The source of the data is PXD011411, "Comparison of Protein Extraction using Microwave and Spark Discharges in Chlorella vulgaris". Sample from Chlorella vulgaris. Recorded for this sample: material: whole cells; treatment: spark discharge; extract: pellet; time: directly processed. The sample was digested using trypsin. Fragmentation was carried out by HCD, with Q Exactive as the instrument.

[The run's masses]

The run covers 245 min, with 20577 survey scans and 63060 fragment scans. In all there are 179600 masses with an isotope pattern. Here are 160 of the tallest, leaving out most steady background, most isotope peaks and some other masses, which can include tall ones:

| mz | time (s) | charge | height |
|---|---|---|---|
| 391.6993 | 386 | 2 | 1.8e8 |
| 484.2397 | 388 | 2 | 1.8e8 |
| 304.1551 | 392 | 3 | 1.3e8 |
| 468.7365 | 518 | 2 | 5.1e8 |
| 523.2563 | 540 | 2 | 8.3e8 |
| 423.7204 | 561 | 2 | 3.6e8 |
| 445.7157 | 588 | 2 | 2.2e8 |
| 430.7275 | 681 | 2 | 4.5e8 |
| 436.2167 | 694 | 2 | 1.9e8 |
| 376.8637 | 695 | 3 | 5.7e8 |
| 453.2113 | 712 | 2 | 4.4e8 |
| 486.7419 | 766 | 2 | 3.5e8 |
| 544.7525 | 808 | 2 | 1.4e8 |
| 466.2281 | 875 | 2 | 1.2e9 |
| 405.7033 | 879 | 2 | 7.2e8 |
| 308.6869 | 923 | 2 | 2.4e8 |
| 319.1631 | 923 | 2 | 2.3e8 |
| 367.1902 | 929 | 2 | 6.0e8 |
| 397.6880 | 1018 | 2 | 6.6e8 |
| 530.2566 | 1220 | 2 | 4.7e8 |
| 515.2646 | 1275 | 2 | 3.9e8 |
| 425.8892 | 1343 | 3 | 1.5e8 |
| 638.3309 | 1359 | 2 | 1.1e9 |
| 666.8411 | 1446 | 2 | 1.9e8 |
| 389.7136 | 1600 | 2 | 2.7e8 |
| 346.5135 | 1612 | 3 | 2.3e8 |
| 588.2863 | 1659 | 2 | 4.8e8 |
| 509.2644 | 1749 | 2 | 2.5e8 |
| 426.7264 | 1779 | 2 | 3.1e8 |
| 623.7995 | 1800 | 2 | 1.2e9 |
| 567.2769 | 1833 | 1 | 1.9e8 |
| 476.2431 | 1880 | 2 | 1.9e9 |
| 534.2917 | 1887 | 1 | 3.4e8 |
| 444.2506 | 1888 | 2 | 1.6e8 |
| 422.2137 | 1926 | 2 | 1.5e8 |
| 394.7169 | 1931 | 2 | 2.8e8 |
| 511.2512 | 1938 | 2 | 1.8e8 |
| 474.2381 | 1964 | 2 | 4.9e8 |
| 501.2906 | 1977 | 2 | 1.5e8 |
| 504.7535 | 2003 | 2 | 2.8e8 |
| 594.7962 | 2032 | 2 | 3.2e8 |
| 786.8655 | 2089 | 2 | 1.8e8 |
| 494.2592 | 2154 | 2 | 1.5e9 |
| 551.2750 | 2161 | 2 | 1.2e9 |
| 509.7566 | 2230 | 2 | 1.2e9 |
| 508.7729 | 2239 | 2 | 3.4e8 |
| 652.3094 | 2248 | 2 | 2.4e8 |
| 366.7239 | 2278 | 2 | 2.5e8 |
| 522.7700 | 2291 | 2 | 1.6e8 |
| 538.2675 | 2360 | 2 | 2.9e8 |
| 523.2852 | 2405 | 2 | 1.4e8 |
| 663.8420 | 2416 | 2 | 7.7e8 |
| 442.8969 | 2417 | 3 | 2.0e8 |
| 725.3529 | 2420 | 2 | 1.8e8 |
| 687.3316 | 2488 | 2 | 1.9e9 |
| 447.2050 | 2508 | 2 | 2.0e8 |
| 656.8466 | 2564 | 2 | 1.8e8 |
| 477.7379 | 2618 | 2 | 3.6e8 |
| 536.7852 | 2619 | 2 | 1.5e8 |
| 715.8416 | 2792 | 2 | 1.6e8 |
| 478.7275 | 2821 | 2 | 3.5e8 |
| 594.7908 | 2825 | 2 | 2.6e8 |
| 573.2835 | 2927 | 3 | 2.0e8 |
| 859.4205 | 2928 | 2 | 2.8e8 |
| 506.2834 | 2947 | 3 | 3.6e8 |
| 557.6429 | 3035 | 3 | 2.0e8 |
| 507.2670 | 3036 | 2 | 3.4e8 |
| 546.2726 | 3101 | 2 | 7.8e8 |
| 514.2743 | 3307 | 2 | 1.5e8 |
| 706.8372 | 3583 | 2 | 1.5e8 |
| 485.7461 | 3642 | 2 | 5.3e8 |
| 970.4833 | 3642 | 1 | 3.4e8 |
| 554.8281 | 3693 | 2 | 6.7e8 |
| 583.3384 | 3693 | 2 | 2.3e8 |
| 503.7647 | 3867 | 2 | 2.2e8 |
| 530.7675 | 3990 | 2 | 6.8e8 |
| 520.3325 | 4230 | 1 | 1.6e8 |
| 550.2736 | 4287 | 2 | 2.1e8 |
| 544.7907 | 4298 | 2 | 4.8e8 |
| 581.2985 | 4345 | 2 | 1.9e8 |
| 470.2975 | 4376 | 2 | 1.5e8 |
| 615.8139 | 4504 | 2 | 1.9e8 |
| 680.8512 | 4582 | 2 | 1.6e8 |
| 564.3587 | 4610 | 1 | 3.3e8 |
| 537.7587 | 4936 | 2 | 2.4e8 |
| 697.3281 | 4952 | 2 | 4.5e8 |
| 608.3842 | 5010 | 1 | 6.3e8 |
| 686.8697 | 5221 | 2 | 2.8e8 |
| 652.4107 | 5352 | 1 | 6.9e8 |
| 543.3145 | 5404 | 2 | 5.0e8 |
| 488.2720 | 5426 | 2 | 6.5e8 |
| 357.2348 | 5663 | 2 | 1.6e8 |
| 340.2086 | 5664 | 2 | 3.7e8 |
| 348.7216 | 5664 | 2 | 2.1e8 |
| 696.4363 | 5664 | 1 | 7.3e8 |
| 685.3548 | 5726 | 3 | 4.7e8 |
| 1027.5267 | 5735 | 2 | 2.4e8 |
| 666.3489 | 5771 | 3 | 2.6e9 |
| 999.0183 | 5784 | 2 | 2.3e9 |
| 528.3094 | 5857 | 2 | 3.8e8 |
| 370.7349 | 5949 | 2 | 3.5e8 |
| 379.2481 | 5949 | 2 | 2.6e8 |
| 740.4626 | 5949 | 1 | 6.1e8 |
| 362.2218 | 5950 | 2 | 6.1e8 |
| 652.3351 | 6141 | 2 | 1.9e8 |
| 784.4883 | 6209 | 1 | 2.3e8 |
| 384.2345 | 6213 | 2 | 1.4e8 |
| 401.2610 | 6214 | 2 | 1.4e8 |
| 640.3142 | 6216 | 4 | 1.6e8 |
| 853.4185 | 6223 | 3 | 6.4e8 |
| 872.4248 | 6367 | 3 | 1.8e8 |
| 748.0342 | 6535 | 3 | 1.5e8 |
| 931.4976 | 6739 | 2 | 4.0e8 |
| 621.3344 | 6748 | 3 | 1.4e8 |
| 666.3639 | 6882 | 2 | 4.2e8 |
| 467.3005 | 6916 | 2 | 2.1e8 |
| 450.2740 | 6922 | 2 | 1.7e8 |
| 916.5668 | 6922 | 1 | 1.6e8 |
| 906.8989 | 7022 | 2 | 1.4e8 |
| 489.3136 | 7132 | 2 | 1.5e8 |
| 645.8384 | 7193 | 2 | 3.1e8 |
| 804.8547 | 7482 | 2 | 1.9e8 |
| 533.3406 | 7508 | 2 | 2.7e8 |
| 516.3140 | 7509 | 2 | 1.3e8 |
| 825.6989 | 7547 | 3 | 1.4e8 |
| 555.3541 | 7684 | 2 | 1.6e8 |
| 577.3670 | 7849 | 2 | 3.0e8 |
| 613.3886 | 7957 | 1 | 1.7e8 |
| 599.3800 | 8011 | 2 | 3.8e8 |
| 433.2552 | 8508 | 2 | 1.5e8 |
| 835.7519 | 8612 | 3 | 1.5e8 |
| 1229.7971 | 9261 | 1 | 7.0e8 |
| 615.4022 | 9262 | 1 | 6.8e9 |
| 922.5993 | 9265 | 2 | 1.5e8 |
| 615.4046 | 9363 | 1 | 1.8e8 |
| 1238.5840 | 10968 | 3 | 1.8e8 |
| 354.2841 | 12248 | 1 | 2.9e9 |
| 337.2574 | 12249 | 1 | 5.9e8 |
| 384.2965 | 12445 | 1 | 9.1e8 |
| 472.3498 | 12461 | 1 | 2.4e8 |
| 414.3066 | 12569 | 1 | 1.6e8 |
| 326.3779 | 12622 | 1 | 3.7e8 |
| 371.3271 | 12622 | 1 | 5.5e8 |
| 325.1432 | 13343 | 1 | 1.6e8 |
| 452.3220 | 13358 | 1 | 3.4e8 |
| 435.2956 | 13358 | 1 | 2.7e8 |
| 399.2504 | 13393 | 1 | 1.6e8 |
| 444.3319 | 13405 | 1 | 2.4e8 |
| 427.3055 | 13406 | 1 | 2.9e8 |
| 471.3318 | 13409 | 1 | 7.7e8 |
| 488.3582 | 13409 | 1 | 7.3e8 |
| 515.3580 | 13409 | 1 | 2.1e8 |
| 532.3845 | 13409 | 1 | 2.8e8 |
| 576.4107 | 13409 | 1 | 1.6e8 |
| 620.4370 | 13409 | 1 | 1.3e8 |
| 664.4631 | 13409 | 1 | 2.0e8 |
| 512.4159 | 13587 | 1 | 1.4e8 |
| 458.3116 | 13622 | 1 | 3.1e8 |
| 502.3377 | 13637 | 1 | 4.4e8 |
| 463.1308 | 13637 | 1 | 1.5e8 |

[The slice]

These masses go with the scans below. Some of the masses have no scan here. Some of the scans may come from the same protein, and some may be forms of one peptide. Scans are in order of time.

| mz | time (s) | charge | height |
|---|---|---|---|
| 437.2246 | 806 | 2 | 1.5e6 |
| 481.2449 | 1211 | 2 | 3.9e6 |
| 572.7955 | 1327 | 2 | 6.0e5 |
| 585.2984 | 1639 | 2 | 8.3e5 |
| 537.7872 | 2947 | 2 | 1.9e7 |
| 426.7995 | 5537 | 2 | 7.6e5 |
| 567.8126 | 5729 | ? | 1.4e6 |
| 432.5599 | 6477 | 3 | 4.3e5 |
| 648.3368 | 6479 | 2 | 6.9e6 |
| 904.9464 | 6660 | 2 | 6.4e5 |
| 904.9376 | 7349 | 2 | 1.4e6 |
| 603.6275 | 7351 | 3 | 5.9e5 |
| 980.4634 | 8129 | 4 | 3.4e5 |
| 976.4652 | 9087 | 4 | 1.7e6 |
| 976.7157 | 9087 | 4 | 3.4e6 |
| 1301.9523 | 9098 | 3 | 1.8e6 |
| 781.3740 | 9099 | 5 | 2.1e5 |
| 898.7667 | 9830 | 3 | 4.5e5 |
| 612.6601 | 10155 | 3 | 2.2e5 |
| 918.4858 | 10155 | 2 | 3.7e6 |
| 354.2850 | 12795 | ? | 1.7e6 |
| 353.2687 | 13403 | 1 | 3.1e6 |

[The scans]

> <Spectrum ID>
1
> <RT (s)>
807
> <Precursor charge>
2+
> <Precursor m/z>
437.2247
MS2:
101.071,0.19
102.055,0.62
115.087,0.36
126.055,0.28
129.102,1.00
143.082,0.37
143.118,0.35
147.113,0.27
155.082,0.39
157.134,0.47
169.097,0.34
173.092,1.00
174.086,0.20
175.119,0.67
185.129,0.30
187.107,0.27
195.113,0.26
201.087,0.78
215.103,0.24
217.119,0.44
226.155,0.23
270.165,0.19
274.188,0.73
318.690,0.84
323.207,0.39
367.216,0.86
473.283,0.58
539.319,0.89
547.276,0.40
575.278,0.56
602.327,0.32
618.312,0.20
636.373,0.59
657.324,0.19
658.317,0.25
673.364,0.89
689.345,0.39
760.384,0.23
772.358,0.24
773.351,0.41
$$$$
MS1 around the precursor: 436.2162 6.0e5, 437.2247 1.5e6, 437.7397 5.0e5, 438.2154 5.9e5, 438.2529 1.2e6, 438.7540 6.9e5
Call: AEAEAVQR
Probability correct: 98%
Competing matches: none
Peak assignments: Imm-Q at 101.071, Imm-E at 102.055, a2+ at 173.092, y1+ at 175.119, b2+ at 201.087, y4+ at 473.283, y5+ at 602.327, y6+ at 673.364

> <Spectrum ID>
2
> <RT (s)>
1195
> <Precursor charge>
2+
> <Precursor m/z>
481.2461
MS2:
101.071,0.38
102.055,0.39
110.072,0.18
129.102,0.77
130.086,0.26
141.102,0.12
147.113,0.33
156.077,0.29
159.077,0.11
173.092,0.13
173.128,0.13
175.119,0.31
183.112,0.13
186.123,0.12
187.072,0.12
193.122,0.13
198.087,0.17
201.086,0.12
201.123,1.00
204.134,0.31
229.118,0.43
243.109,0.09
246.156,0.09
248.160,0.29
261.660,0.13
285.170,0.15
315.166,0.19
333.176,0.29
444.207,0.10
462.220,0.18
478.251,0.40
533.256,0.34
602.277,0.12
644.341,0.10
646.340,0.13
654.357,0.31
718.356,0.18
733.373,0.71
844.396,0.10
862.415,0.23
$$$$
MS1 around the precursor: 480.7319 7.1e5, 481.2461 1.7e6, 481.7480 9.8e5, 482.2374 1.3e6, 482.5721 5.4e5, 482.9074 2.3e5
Call: VESLAEEGK
Probability correct: 99%
Competing matches: none
Peak assignments: Imm-E at 102.055, y1-H2O+ at 129.102, y1-NH3+ at 130.086, y1+ at 147.113, int. EG-CO at 159.077, int. AE-CO at 173.092, y2-H2O+ at 186.123, int. EG at 187.072, int. AE at 201.086, a2+ at 201.123, y2+ at 204.134, b2+ at 229.118, y3-H2O+ at 315.166, y3+ at 333.176, y4-H2O+ at 444.207, y4+ at 462.220, y5+ at 533.256, y6+ at 646.340, y7+ at 733.373, y8+ at 862.415

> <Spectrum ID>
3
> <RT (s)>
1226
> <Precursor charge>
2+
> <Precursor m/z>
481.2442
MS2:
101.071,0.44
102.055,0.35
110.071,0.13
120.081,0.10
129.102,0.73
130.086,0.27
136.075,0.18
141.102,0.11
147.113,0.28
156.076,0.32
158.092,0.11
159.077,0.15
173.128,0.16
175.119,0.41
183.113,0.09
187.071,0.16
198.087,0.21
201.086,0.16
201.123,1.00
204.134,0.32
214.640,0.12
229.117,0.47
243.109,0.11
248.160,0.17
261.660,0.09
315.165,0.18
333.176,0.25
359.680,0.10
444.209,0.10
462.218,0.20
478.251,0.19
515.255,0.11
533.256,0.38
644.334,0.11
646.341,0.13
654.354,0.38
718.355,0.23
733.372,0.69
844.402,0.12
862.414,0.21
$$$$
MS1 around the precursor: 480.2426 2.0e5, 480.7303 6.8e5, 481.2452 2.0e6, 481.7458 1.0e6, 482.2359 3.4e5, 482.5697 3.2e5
The same precursor as scan 2. The peaks in common include that scan's y1+, y2+, y3+, y4+, y5+, y6+, y7+ and y8+.
Call: VESLAEEGK
Probability correct: 99%
Competing matches: none
Peak assignments: Imm-E at 102.055, y1-H2O+ at 129.102, y1-NH3+ at 130.086, y1+ at 147.113, int. EG-CO at 159.077, int. EG at 187.071, int. AE at 201.086, a2+ at 201.123, y2+ at 204.134, b2+ at 229.117, y3-H2O+ at 315.165, y3+ at 333.176, y4-H2O+ at 444.209, y4+ at 462.218, y5+ at 533.256, y6+ at 646.341, y7+ at 733.372, y8-H2O+ at 844.402, y8+ at 862.414

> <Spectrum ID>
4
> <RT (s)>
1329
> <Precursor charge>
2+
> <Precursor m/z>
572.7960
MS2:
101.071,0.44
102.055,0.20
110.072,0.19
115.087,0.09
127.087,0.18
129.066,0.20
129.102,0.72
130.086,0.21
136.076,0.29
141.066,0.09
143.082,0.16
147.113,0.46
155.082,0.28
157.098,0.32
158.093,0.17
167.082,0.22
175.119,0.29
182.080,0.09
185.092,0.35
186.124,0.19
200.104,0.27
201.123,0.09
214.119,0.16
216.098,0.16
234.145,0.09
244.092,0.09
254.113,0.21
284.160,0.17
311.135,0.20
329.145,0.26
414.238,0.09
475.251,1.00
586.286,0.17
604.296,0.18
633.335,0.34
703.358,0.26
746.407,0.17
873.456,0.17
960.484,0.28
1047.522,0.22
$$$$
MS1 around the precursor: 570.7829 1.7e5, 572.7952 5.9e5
Call: not identified

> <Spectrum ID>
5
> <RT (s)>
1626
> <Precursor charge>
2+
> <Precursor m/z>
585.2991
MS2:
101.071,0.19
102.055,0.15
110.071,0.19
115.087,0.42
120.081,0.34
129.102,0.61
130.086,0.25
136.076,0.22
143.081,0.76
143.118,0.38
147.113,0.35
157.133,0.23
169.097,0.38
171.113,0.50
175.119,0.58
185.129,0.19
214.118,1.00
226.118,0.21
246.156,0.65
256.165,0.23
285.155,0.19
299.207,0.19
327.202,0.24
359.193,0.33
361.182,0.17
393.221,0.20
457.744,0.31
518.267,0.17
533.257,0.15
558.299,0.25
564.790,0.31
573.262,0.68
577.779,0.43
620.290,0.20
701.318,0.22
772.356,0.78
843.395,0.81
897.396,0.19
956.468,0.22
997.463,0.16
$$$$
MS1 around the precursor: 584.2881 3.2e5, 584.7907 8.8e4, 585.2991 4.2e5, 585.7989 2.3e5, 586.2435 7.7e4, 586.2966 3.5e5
Call: AAALAAQPDDAR
Probability correct: 99%
Competing matches: none
Peak assignments: Imm-Q at 101.071, a2+ at 115.087, b2+ at 143.081, int. AL-CO at 157.133, y1+ at 175.119, int. AL at 185.129, b3+ at 214.118, int. QP at 226.118, y2+ at 246.156, int. AAL at 256.165, a4+ at 299.207, b4+ at 327.202, y3+ at 361.182, y5+ at 573.262, y6+ at 701.318, y7+ at 772.356, y8+ at 843.395
Apparently also in the isolation window: VAVNYSSSPDK (2+), giving y1+ at 147.113, b2+ at 171.113, y3+ at 359.193, y5+ at 533.257, y6+ at 620.290, y8+ at 897.396

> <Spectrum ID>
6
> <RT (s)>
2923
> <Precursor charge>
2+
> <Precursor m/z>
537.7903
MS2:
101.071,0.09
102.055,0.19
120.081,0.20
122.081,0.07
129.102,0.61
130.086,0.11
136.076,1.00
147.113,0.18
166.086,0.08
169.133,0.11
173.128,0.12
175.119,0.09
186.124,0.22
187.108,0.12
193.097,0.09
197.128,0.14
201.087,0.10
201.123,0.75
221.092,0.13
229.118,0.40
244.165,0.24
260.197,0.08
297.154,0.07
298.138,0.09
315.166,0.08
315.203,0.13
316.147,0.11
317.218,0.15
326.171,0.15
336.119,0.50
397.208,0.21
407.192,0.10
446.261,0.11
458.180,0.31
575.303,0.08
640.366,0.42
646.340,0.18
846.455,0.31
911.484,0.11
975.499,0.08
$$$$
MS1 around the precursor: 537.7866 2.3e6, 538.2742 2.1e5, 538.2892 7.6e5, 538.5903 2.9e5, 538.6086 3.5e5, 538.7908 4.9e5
Against scan 2, this peptide measures about 113.09 Da heavier. Recurring here: that scan's b2+. Moved by the same mass: that scan's y1+ to 260.197 (y2+ here), y2+ to 317.218 (y3+ here), y3+ to 446.261 (y4+ here), y4+ to 575.303 (y5+ here), y5+ to 646.340 (y6+ here).
Call: VESLAEEGKI
Probability correct: 90%
Competing matches: none
Peak assignments: Imm-E at 102.055, a2+ at 201.123, b2+ at 229.118, y2+ at 260.197, int. EGK-H2O at 297.154, b3-H2O+ at 298.138, int. EGK at 315.166, b3+ at 316.147, y3+ at 317.218, y4+ at 446.261, y5+ at 575.303, y6+ at 646.340, y8+ at 846.455, y9+ at 975.499
Apparently also in the isolation window: YGDVPVEAPK (2+), giving y1+ at 147.113, b2+ at 221.092, y2+ at 244.165, y3+ at 315.203, b3+ at 336.119, y6+ at 640.366, y9+ at 911.484

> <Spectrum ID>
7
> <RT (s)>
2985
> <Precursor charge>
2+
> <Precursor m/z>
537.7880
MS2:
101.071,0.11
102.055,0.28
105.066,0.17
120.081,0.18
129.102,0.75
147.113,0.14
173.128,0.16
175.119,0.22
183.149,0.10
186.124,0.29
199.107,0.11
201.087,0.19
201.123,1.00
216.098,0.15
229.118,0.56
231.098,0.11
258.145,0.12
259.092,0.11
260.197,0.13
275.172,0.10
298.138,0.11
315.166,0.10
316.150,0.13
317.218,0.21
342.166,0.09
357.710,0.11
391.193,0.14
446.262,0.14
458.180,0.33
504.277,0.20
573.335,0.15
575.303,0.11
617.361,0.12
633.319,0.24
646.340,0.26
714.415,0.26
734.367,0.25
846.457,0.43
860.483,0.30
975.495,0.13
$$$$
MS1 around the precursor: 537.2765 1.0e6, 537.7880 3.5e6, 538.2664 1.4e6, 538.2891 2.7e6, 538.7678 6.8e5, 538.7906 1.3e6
Same precursor as scan 6. The peaks in common include that scan's b3+, y2+, y3+, y4+, y5+, y6+, y8+ and y9+.
Call: VESLAEEGKI
Probability correct: 99%
Competing matches: none
Peak assignments: Imm-E at 102.055, a2+ at 201.123, b2+ at 229.118, y2+ at 260.197, b3-H2O+ at 298.138, int. EGK at 315.166, b3+ at 316.150, y3+ at 317.218, y4+ at 446.262, y5+ at 575.303, y6+ at 646.340, y8+ at 846.457, y9+ at 975.495

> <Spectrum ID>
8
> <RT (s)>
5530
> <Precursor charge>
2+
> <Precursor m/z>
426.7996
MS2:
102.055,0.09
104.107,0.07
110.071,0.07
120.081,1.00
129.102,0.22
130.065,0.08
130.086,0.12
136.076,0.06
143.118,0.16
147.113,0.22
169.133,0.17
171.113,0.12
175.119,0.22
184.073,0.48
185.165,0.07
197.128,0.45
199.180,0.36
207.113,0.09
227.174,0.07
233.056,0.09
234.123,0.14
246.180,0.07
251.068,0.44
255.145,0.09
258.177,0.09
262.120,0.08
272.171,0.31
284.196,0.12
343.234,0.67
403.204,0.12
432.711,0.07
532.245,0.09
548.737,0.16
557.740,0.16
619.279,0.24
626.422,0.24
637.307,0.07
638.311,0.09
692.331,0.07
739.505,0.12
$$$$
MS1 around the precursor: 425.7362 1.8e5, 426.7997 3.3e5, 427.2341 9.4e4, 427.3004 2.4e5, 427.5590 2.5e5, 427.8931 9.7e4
Call: ILGLIPVK
Probability correct: 99%
Competing matches: none
Peak assignments: y1-H2O+ at 129.102, y1-NH3+ at 130.086, y1+ at 147.113, a2+ at 199.180, b2+ at 227.174, y2+ at 246.180, b3+ at 284.196, y3+ at 343.234, y6+ at 626.422, y7+ at 739.505

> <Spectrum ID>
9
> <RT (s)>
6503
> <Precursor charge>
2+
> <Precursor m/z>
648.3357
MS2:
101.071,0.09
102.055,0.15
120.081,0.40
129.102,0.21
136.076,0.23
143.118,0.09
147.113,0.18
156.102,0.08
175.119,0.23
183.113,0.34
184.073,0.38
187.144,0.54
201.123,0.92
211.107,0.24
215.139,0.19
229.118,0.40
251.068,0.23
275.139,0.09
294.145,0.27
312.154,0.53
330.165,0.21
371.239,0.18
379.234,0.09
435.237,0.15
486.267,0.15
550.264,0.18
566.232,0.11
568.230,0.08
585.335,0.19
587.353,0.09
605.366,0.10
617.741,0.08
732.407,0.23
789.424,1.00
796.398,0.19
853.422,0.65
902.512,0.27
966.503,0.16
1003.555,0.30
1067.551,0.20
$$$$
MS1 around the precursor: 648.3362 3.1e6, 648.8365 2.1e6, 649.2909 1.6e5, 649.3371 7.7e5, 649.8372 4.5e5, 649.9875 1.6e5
Call: EVTLGFVDLM(ox)R
Probability correct: 99%
Competing matches: none
Peak assignments: a1+ at 102.055, Imm-F at 120.081, y1+ at 175.119, int. TL-CO at 187.144, a2+ at 201.123, b2-H2O+ at 211.107, int. TL at 215.139, b2+ at 229.118, b3-H2O+ at 312.154, b3+ at 330.165, y3-CH4SO+ at 371.239, y3+ at 435.237, y4-CH4SO+ at 486.267, y4+ at 550.264, y5-CH4SO+ at 585.335, y6-CH4SO+ at 732.407, y7-CH4SO+ at 789.424, y6+ at 796.398, y7+ at 853.422, y8-CH4SO+ at 902.512, y8+ at 966.503, y9-CH4SO+ at 1003.555, y9+ at 1067.551

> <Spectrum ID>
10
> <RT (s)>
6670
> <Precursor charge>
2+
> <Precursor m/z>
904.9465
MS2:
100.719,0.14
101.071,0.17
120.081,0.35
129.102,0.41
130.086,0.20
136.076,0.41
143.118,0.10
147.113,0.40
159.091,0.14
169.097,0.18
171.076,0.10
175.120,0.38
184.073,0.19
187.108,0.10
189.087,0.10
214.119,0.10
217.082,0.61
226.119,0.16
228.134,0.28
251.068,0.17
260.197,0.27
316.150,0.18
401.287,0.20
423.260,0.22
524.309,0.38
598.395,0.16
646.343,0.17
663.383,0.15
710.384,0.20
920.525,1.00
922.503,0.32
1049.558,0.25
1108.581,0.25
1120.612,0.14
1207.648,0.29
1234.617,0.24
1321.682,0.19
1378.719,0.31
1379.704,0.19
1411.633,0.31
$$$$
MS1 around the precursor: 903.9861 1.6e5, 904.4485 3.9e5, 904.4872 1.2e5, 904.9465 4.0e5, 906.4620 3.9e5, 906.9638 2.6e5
Call: TDVNGSNAEPLWTYLK selected as M+1
Probability correct: 95%
Competing matches: none
Peak assignments: y1-H2O+ at 129.102, y1-NH3+ at 130.086, Imm-Y at 136.076, y1+ at 147.113, Imm-W at 159.091, a2+ at 189.087, int. VN at 214.119, b2+ at 217.082, y2+ at 260.197, b3+ at 316.150, y3+ at 423.260, y4+ at 524.309, y5+ at 710.384, y7+ at 920.525, y8+ at 1049.558, y9+ at 1120.612, y11+ at 1321.682, y12+ at 1378.719

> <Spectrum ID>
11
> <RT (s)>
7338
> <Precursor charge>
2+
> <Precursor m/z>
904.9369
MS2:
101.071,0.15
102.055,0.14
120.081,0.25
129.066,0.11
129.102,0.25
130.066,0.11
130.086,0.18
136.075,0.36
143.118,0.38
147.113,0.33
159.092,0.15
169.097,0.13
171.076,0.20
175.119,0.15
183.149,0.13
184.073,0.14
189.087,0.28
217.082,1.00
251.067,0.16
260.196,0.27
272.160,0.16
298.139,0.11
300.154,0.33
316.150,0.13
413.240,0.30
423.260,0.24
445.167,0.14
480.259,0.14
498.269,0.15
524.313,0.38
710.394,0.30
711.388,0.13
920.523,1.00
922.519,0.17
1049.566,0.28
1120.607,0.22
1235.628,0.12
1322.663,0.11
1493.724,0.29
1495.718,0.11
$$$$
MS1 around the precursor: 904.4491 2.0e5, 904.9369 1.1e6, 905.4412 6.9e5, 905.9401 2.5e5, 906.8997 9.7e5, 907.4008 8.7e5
Call: TDVNGSN(deam)AEPLWTYLK
Probability correct: 98%
Competing matches: none
Peak assignments: Imm-E at 102.055, y1-H2O+ at 129.102, y1-NH3+ at 130.086, Imm-Y at 136.075, y1+ at 147.113, Imm-W at 159.092, a2+ at 189.087, b2+ at 217.082, y2+ at 260.196, b3-H2O+ at 298.139, b3+ at 316.150, y3+ at 423.260, int. PLWT at 498.269, y4+ at 524.313, y5+ at 710.394, y7+ at 920.523, y8+ at 1049.566, y9+ at 1120.607, y10+ at 1235.628, y11+ at 1322.663, y13+ at 1493.724

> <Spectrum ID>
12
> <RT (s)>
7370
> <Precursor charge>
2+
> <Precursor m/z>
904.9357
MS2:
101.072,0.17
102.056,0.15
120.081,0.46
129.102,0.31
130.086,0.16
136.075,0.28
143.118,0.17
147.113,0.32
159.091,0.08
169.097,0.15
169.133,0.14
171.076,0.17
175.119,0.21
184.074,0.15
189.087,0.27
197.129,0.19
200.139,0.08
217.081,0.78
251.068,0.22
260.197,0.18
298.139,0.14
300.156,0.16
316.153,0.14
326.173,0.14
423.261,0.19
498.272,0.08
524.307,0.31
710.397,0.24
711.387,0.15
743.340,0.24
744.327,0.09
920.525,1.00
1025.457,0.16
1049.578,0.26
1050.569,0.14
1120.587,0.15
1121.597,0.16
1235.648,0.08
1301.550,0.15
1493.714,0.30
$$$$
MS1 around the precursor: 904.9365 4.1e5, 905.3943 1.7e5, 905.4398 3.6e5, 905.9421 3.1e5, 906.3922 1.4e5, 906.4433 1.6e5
The same precursor as scan 11. The peaks in common include scan 11's y3+, y4+, y5+, y7+, y8+, y9+, y10+ and y13+.
Call: TDVNGSN(deam)AEPLWTYLK
Probability correct: 55%
Competing matches: TDVN(deam)GSNAEPLWTYLK, 40%
Same sequence; the site is what is uncertain.
Peak assignments (top candidate): Imm-E at 102.056, y1-H2O+ at 129.102, y1-NH3+ at 130.086, Imm-Y at 136.075, y1+ at 147.113, Imm-W at 159.091, a2+ at 189.087, b2+ at 217.081, y2+ at 260.197, b3-H2O+ at 298.139, b3+ at 316.153, y3+ at 423.261, int. PLWT at 498.272, y4+ at 524.307, y5+ at 710.397, y7+ at 920.525, y8+ at 1049.578, y9+ at 1120.587, y9+ M+1 at 1121.597, y10+ at 1235.648, y13+ at 1493.714

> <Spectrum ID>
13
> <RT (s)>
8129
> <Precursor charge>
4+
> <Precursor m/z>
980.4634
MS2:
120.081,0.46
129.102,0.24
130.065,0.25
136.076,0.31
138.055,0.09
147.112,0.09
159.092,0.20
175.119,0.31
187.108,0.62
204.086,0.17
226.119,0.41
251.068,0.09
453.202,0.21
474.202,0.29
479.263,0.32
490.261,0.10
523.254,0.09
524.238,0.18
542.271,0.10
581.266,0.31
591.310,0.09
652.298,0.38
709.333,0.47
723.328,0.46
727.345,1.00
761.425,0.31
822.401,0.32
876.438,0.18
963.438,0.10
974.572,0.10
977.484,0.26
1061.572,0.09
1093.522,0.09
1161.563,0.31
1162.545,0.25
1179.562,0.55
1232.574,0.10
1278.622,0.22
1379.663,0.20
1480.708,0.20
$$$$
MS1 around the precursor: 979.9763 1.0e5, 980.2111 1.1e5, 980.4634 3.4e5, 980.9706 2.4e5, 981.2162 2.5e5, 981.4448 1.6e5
Call: M(ox)TPQPGVPPEEAGAAVAAESSTGTWTTVW(ox)TDGLTSLDR
Probability correct: 40%
Competing matches: another sequence or form, 60%
Peak assignments: Imm-W at 159.092, y1+ at 175.119, int. PQ at 226.119, b4+ at 474.202, int. PQPGV at 479.263, y4+ at 490.261, y5+ at 591.310, b7-H2O+ at 709.333, b7+ at 727.345, y7+ at 761.425, y8+ at 876.438, y9+ at 977.484, y10-H2O+ at 1161.563, y10-NH3+ at 1162.545, y10+ at 1179.562, b12-H2O+ at 1232.574, y11+ at 1278.622, y12+ at 1379.663, y13+ at 1480.708

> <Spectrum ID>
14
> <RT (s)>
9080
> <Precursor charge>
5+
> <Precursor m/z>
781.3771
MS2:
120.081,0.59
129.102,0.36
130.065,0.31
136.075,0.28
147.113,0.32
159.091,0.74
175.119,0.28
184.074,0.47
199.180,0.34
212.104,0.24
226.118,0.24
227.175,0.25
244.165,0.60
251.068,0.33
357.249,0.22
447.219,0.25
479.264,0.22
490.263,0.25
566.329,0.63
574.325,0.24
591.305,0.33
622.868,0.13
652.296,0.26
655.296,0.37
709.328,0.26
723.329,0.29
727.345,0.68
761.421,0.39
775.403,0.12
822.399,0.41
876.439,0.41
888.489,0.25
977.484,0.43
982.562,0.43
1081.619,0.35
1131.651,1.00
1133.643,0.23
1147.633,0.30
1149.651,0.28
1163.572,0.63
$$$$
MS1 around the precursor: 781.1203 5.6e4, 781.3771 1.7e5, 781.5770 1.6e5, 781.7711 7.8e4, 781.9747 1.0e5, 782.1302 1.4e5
Call: M(ox)TPQPGVPPEEAGAAVAAESSTGTWTTVWTDGLTSLDR
Probability correct: 60%
Competing matches: another sequence or form, 40%
Peak assignments: Imm-W at 159.091, y1+ at 175.119, int. PQPGV at 479.264, y4+ at 490.263, y5+ at 591.305, b7-H2O+ at 709.328, b7+ at 727.345, y7+ at 761.421, y8+ at 876.439, y9+ at 977.484, y10+ at 1163.572

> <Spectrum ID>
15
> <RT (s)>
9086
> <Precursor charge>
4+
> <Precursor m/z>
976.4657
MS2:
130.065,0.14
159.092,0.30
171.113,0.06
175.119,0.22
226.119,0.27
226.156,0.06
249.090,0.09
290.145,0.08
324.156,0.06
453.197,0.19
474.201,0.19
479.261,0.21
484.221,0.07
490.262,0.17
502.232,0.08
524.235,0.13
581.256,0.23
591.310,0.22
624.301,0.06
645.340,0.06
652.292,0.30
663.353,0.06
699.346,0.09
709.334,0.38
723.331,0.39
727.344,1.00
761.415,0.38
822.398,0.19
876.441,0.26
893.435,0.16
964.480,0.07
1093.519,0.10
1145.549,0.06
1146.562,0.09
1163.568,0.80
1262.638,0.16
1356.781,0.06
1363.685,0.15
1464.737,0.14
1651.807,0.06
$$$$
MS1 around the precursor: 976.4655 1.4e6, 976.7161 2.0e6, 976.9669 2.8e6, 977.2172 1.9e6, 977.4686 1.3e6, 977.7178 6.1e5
Call: M(ox)TPQPGVPPEEAGAAVAAESSTGTWTTVWTDGLTSLDR
Probability correct: 90%
Competing matches: none
Peak assignments: Imm-W at 159.092, int. AV at 171.113, y1+ at 175.119, int. PQ at 226.119, b2+ at 249.090, y2+ at 290.145, int. PPE at 324.156, int. PPEE at 453.197, b4+ at 474.201, int. PQPGV at 479.261, y4+ at 490.262, int. VWTD at 502.232, int. PPEEA at 524.235, int. PPEEAG at 581.256, y5+ at 591.310, a7+ at 699.346, b7-H2O+ at 709.334, b7+ at 727.344, y7+ at 761.415, y8+ at 876.441, y10-H2O+ at 1145.549, y10+ at 1163.568, y11+ at 1262.638, y12+ at 1363.685, y13+ at 1464.737

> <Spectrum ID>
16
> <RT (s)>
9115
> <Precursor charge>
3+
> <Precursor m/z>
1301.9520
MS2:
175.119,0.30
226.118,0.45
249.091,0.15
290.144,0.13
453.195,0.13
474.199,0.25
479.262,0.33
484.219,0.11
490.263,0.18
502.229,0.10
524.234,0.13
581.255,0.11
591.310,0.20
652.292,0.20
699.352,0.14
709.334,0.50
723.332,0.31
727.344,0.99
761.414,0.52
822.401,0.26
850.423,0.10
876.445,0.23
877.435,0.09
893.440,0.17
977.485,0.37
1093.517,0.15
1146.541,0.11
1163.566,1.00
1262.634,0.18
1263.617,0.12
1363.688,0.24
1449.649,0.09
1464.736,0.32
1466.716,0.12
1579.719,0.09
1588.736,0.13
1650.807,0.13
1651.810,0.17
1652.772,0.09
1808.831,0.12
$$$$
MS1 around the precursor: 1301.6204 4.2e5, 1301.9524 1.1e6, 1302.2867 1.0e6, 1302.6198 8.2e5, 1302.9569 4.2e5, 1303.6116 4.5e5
Call: M(ox)TPQPGVPPEEAGAAVAAESSTGTWTTVWTDGLTSLDR selected as M+1
Probability correct: 90%
Competing matches: none
Peak assignments: y1+ at 175.119, int. PQ at 226.118, b2+ at 249.091, y2+ at 290.144, int. PPEE at 453.195, b4+ at 474.199, int. PQPGV at 479.262, y4+ at 490.263, int. VWTD at 502.229, int. PPEEA at 524.234, int. PPEEAG at 581.255, y5+ at 591.310, a7+ at 699.352, b7-H2O+ at 709.334, b7+ at 727.344, y7+ at 761.414, y8+ at 876.445, y9+ at 977.485, y10-NH3+ at 1146.541, y10+ at 1163.566, y11+ at 1262.634, y12+ at 1363.688, b15+ at 1449.649, y13+ at 1464.736, y31++ at 1588.736, y14+ at 1650.807, y14+ M+1 at 1651.810

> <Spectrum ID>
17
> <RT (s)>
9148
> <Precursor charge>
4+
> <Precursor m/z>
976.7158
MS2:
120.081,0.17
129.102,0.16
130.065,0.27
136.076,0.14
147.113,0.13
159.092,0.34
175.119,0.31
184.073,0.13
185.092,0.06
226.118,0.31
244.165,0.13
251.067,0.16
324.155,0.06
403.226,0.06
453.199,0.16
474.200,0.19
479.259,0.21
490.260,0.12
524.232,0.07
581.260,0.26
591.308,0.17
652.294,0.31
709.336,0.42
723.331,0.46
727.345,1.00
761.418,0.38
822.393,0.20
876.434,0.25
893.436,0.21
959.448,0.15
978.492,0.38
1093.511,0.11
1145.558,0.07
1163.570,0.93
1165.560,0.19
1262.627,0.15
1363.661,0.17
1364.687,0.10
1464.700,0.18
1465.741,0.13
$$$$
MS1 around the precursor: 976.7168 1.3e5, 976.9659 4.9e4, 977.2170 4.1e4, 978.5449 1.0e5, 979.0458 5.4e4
Call: M(ox)TPQPGVPPEEAGAAVAAESSTGTWTTVWTDGLTSLDR selected as M+1
Probability correct: 85%
Competing matches: another sequence or form, 15%
Peak assignments: Imm-W at 159.092, y1+ at 175.119, b2-CH4SO+ at 185.092, int. PQ at 226.118, int. PPE at 324.155, y3+ at 403.226, int. PPEE at 453.199, b4+ at 474.200, int. PQPGV at 479.259, y4+ at 490.260, int. PPEEA at 524.232, y5+ at 591.308, b7-H2O+ at 709.336, b7+ at 727.345, y7+ at 761.418, y8+ at 876.434, y10-H2O+ at 1145.558, y10+ at 1163.570, y11+ at 1262.627, y12+ at 1363.661

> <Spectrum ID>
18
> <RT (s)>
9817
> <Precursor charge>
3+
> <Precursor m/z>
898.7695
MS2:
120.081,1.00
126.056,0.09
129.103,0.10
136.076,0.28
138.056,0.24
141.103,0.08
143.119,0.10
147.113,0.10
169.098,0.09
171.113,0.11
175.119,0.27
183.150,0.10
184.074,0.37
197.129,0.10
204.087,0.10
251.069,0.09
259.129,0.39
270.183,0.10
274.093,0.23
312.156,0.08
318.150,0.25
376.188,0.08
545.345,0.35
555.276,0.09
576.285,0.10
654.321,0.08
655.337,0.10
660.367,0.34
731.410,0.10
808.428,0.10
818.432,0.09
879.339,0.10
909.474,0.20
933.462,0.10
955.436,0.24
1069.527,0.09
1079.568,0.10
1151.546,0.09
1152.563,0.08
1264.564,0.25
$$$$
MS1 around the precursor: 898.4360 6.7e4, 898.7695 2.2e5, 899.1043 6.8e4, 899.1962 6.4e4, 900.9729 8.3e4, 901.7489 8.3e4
Call: APESAVGDLDITFLDTDDSAN(deam)GSLLR selected as M+1
Probability correct: 60%
Competing matches: another sequence or form, 40%
Peak assignments: Imm-F at 120.081, a2+ at 141.103, int. AV-CO at 143.119, b2+ at 169.098, int. AV at 171.113, y1+ at 175.119, int. FLD at 376.188, y5+ at 545.345, b6+ at 555.276, y6+ at 660.367, y7+ at 731.410, y8+ at 818.432, y9+ at 933.462, b10+ at 955.436, y12+ at 1264.564

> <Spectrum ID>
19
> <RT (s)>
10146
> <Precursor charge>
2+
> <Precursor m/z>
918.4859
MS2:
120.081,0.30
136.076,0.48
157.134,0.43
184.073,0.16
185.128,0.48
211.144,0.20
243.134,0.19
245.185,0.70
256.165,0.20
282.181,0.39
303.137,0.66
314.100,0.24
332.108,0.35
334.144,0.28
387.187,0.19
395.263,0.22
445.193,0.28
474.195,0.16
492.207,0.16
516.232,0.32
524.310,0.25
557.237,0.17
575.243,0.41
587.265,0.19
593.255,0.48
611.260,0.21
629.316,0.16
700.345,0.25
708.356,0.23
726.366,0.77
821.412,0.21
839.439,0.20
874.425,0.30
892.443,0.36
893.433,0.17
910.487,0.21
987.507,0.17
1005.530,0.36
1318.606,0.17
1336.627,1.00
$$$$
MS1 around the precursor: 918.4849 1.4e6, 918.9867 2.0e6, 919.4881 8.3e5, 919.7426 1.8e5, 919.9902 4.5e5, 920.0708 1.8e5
Call: YGSTTTPLAIESDIAALL
Probability correct: 90%
Competing matches: none
Peak assignments: Imm-Y at 136.076, y2+ at 245.185, int. IAA at 256.165, int. PLA at 282.181, int. ESD-H2O at 314.100, int. ESD at 332.108, int. SDIA at 387.187, int. PLAI at 395.263, int. IESD at 445.193, b5-H2O+ at 492.207, int. PLAIE at 524.310, b6-H2O+ at 593.255, b6+ at 611.260, b8+ at 821.412, b9-H2O+ at 874.425, b9+ at 892.443, b10-H2O+ at 987.507, b10+ at 1005.530, b13-H2O+ at 1318.606, b13+ at 1336.627

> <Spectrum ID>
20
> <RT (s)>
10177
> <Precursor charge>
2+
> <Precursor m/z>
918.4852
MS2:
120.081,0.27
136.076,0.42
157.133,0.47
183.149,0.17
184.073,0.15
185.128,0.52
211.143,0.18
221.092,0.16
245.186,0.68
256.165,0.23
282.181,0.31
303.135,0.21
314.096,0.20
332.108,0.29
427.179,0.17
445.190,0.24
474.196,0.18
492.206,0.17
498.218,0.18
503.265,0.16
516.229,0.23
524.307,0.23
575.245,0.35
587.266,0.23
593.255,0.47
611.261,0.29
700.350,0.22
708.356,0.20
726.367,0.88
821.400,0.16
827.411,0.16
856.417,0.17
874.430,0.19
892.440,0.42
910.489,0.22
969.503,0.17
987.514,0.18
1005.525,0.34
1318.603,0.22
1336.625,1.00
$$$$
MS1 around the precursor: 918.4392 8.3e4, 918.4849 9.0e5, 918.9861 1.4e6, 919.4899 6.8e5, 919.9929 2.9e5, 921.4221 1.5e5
The same precursor as scan 19. Recurring here: scan 19's b6+, b8+, b9+, b10+, b13+ and y2+.
Call: YGSTTTPLAIESDIAALL
Probability correct: 90%
Competing matches: none
Peak assignments: Imm-Y at 136.076, int. LA-CO at 157.133, int. PL-CO at 183.149, int. LA at 185.128, int. PL at 211.143, b2+ at 221.092, y2+ at 245.186, int. IAA at 256.165, int. PLA at 282.181, int. ESD-H2O at 314.096, int. ESD at 332.108, int. IESD at 445.190, b5-H2O+ at 492.206, int. PLAIE at 524.307, b6-H2O+ at 593.255, b6+ at 611.261, b8+ at 821.400, b9-H2O+ at 874.430, b9+ at 892.440, b10-H2O+ at 987.514, b10+ at 1005.525, b13-H2O+ at 1318.603, b13+ at 1336.625

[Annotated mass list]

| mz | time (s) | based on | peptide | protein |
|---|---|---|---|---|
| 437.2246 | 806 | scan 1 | AEAEAVQR | Uncharacterized protein (A0A9D4Z1A2) |
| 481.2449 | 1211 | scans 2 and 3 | VESLAEEGK | Uncharacterized protein (A0A9D4TXT5) |
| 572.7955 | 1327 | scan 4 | unassigned | - |
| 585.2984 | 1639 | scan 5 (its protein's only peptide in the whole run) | AAALAAQPDDAR | AIG1-type G domain-containing protein (A0A9D4Z230) (rests on one peptide) |
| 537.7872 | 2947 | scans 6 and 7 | VESLAEEGKI | Uncharacterized protein (A0A9D4TXT5) |
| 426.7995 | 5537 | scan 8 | ILGLIPVK | Plastid lipid-associated protein/fibrillin conserved domain-containing protein (A0A9D4Z1N9) |
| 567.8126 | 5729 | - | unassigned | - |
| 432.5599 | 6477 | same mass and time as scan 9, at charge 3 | EVTLGFVDLM(ox)R | rbcL |
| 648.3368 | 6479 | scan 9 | EVTLGFVDLM(ox)R | rbcL |
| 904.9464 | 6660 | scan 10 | TDVNGSNAEPLWTYLK selected as M+1 | Glutathione peroxidase (A0A9D4TI61) |
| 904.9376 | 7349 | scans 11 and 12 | TDVNGSN(deam)AEPLWTYLK | Glutathione peroxidase (A0A9D4TI61) |
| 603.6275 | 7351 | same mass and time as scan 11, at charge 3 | TDVNGSN(deam)AEPLWTYLK | Glutathione peroxidase (A0A9D4TI61) |
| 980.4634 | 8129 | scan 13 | M(ox)TPQPGVPPEEAGAAVAAESSTGTWTTVW(ox)TDGLTSLDR (only a guess) | rbcL, if the peptide is right |
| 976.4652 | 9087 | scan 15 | M(ox)TPQPGVPPEEAGAAVAAESSTGTWTTVWTDGLTSLDR | rbcL |
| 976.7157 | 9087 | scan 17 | M(ox)TPQPGVPPEEAGAAVAAESSTGTWTTVWTDGLTSLDR selected as M+1 | rbcL |
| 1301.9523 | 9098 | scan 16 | M(ox)TPQPGVPPEEAGAAVAAESSTGTWTTVWTDGLTSLDR selected as M+1 | rbcL |
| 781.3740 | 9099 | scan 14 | M(ox)TPQPGVPPEEAGAAVAAESSTGTWTTVWTDGLTSLDR (uncertain) | rbcL, if the peptide is right |
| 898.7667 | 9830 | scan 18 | APESAVGDLDITFLDTDDSAN(deam)GSLLR selected as M+1 (uncertain) | Plastid lipid-associated protein/fibrillin conserved domain-containing protein (A0A9D4Z1N9), if the peptide is right |
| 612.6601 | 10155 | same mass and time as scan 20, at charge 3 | YGSTTTPLAIESDIAALL | Glutathione peroxidase (A0A9D4TI61) |
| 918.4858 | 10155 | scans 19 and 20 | YGSTTTPLAIESDIAALL | Glutathione peroxidase (A0A9D4TI61) |
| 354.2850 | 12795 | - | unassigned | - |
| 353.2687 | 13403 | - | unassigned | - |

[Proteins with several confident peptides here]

- Scans 2, 3, 6 and 7: 2 peptides of Uncharacterized protein (D9Q98_006260, A0A9D4TXT5). These scans cover residues 95-104 of its 104 residues.
- Scans 9, 15, 16 and 17: 2 peptides of Ribulose bisphosphate carboxylase large chain (rbcL, P12466). These scans cover residues 42-79 and 340-350 of its 475 residues. Scans 13 and 14 may belong here too.
- Scans 10, 11, 12, 19 and 20: 2 peptides of Glutathione peroxidase (D9Q98_008038, A0A9D4TI61). These scans cover residues 164-179 and 209-226 of its 226 residues.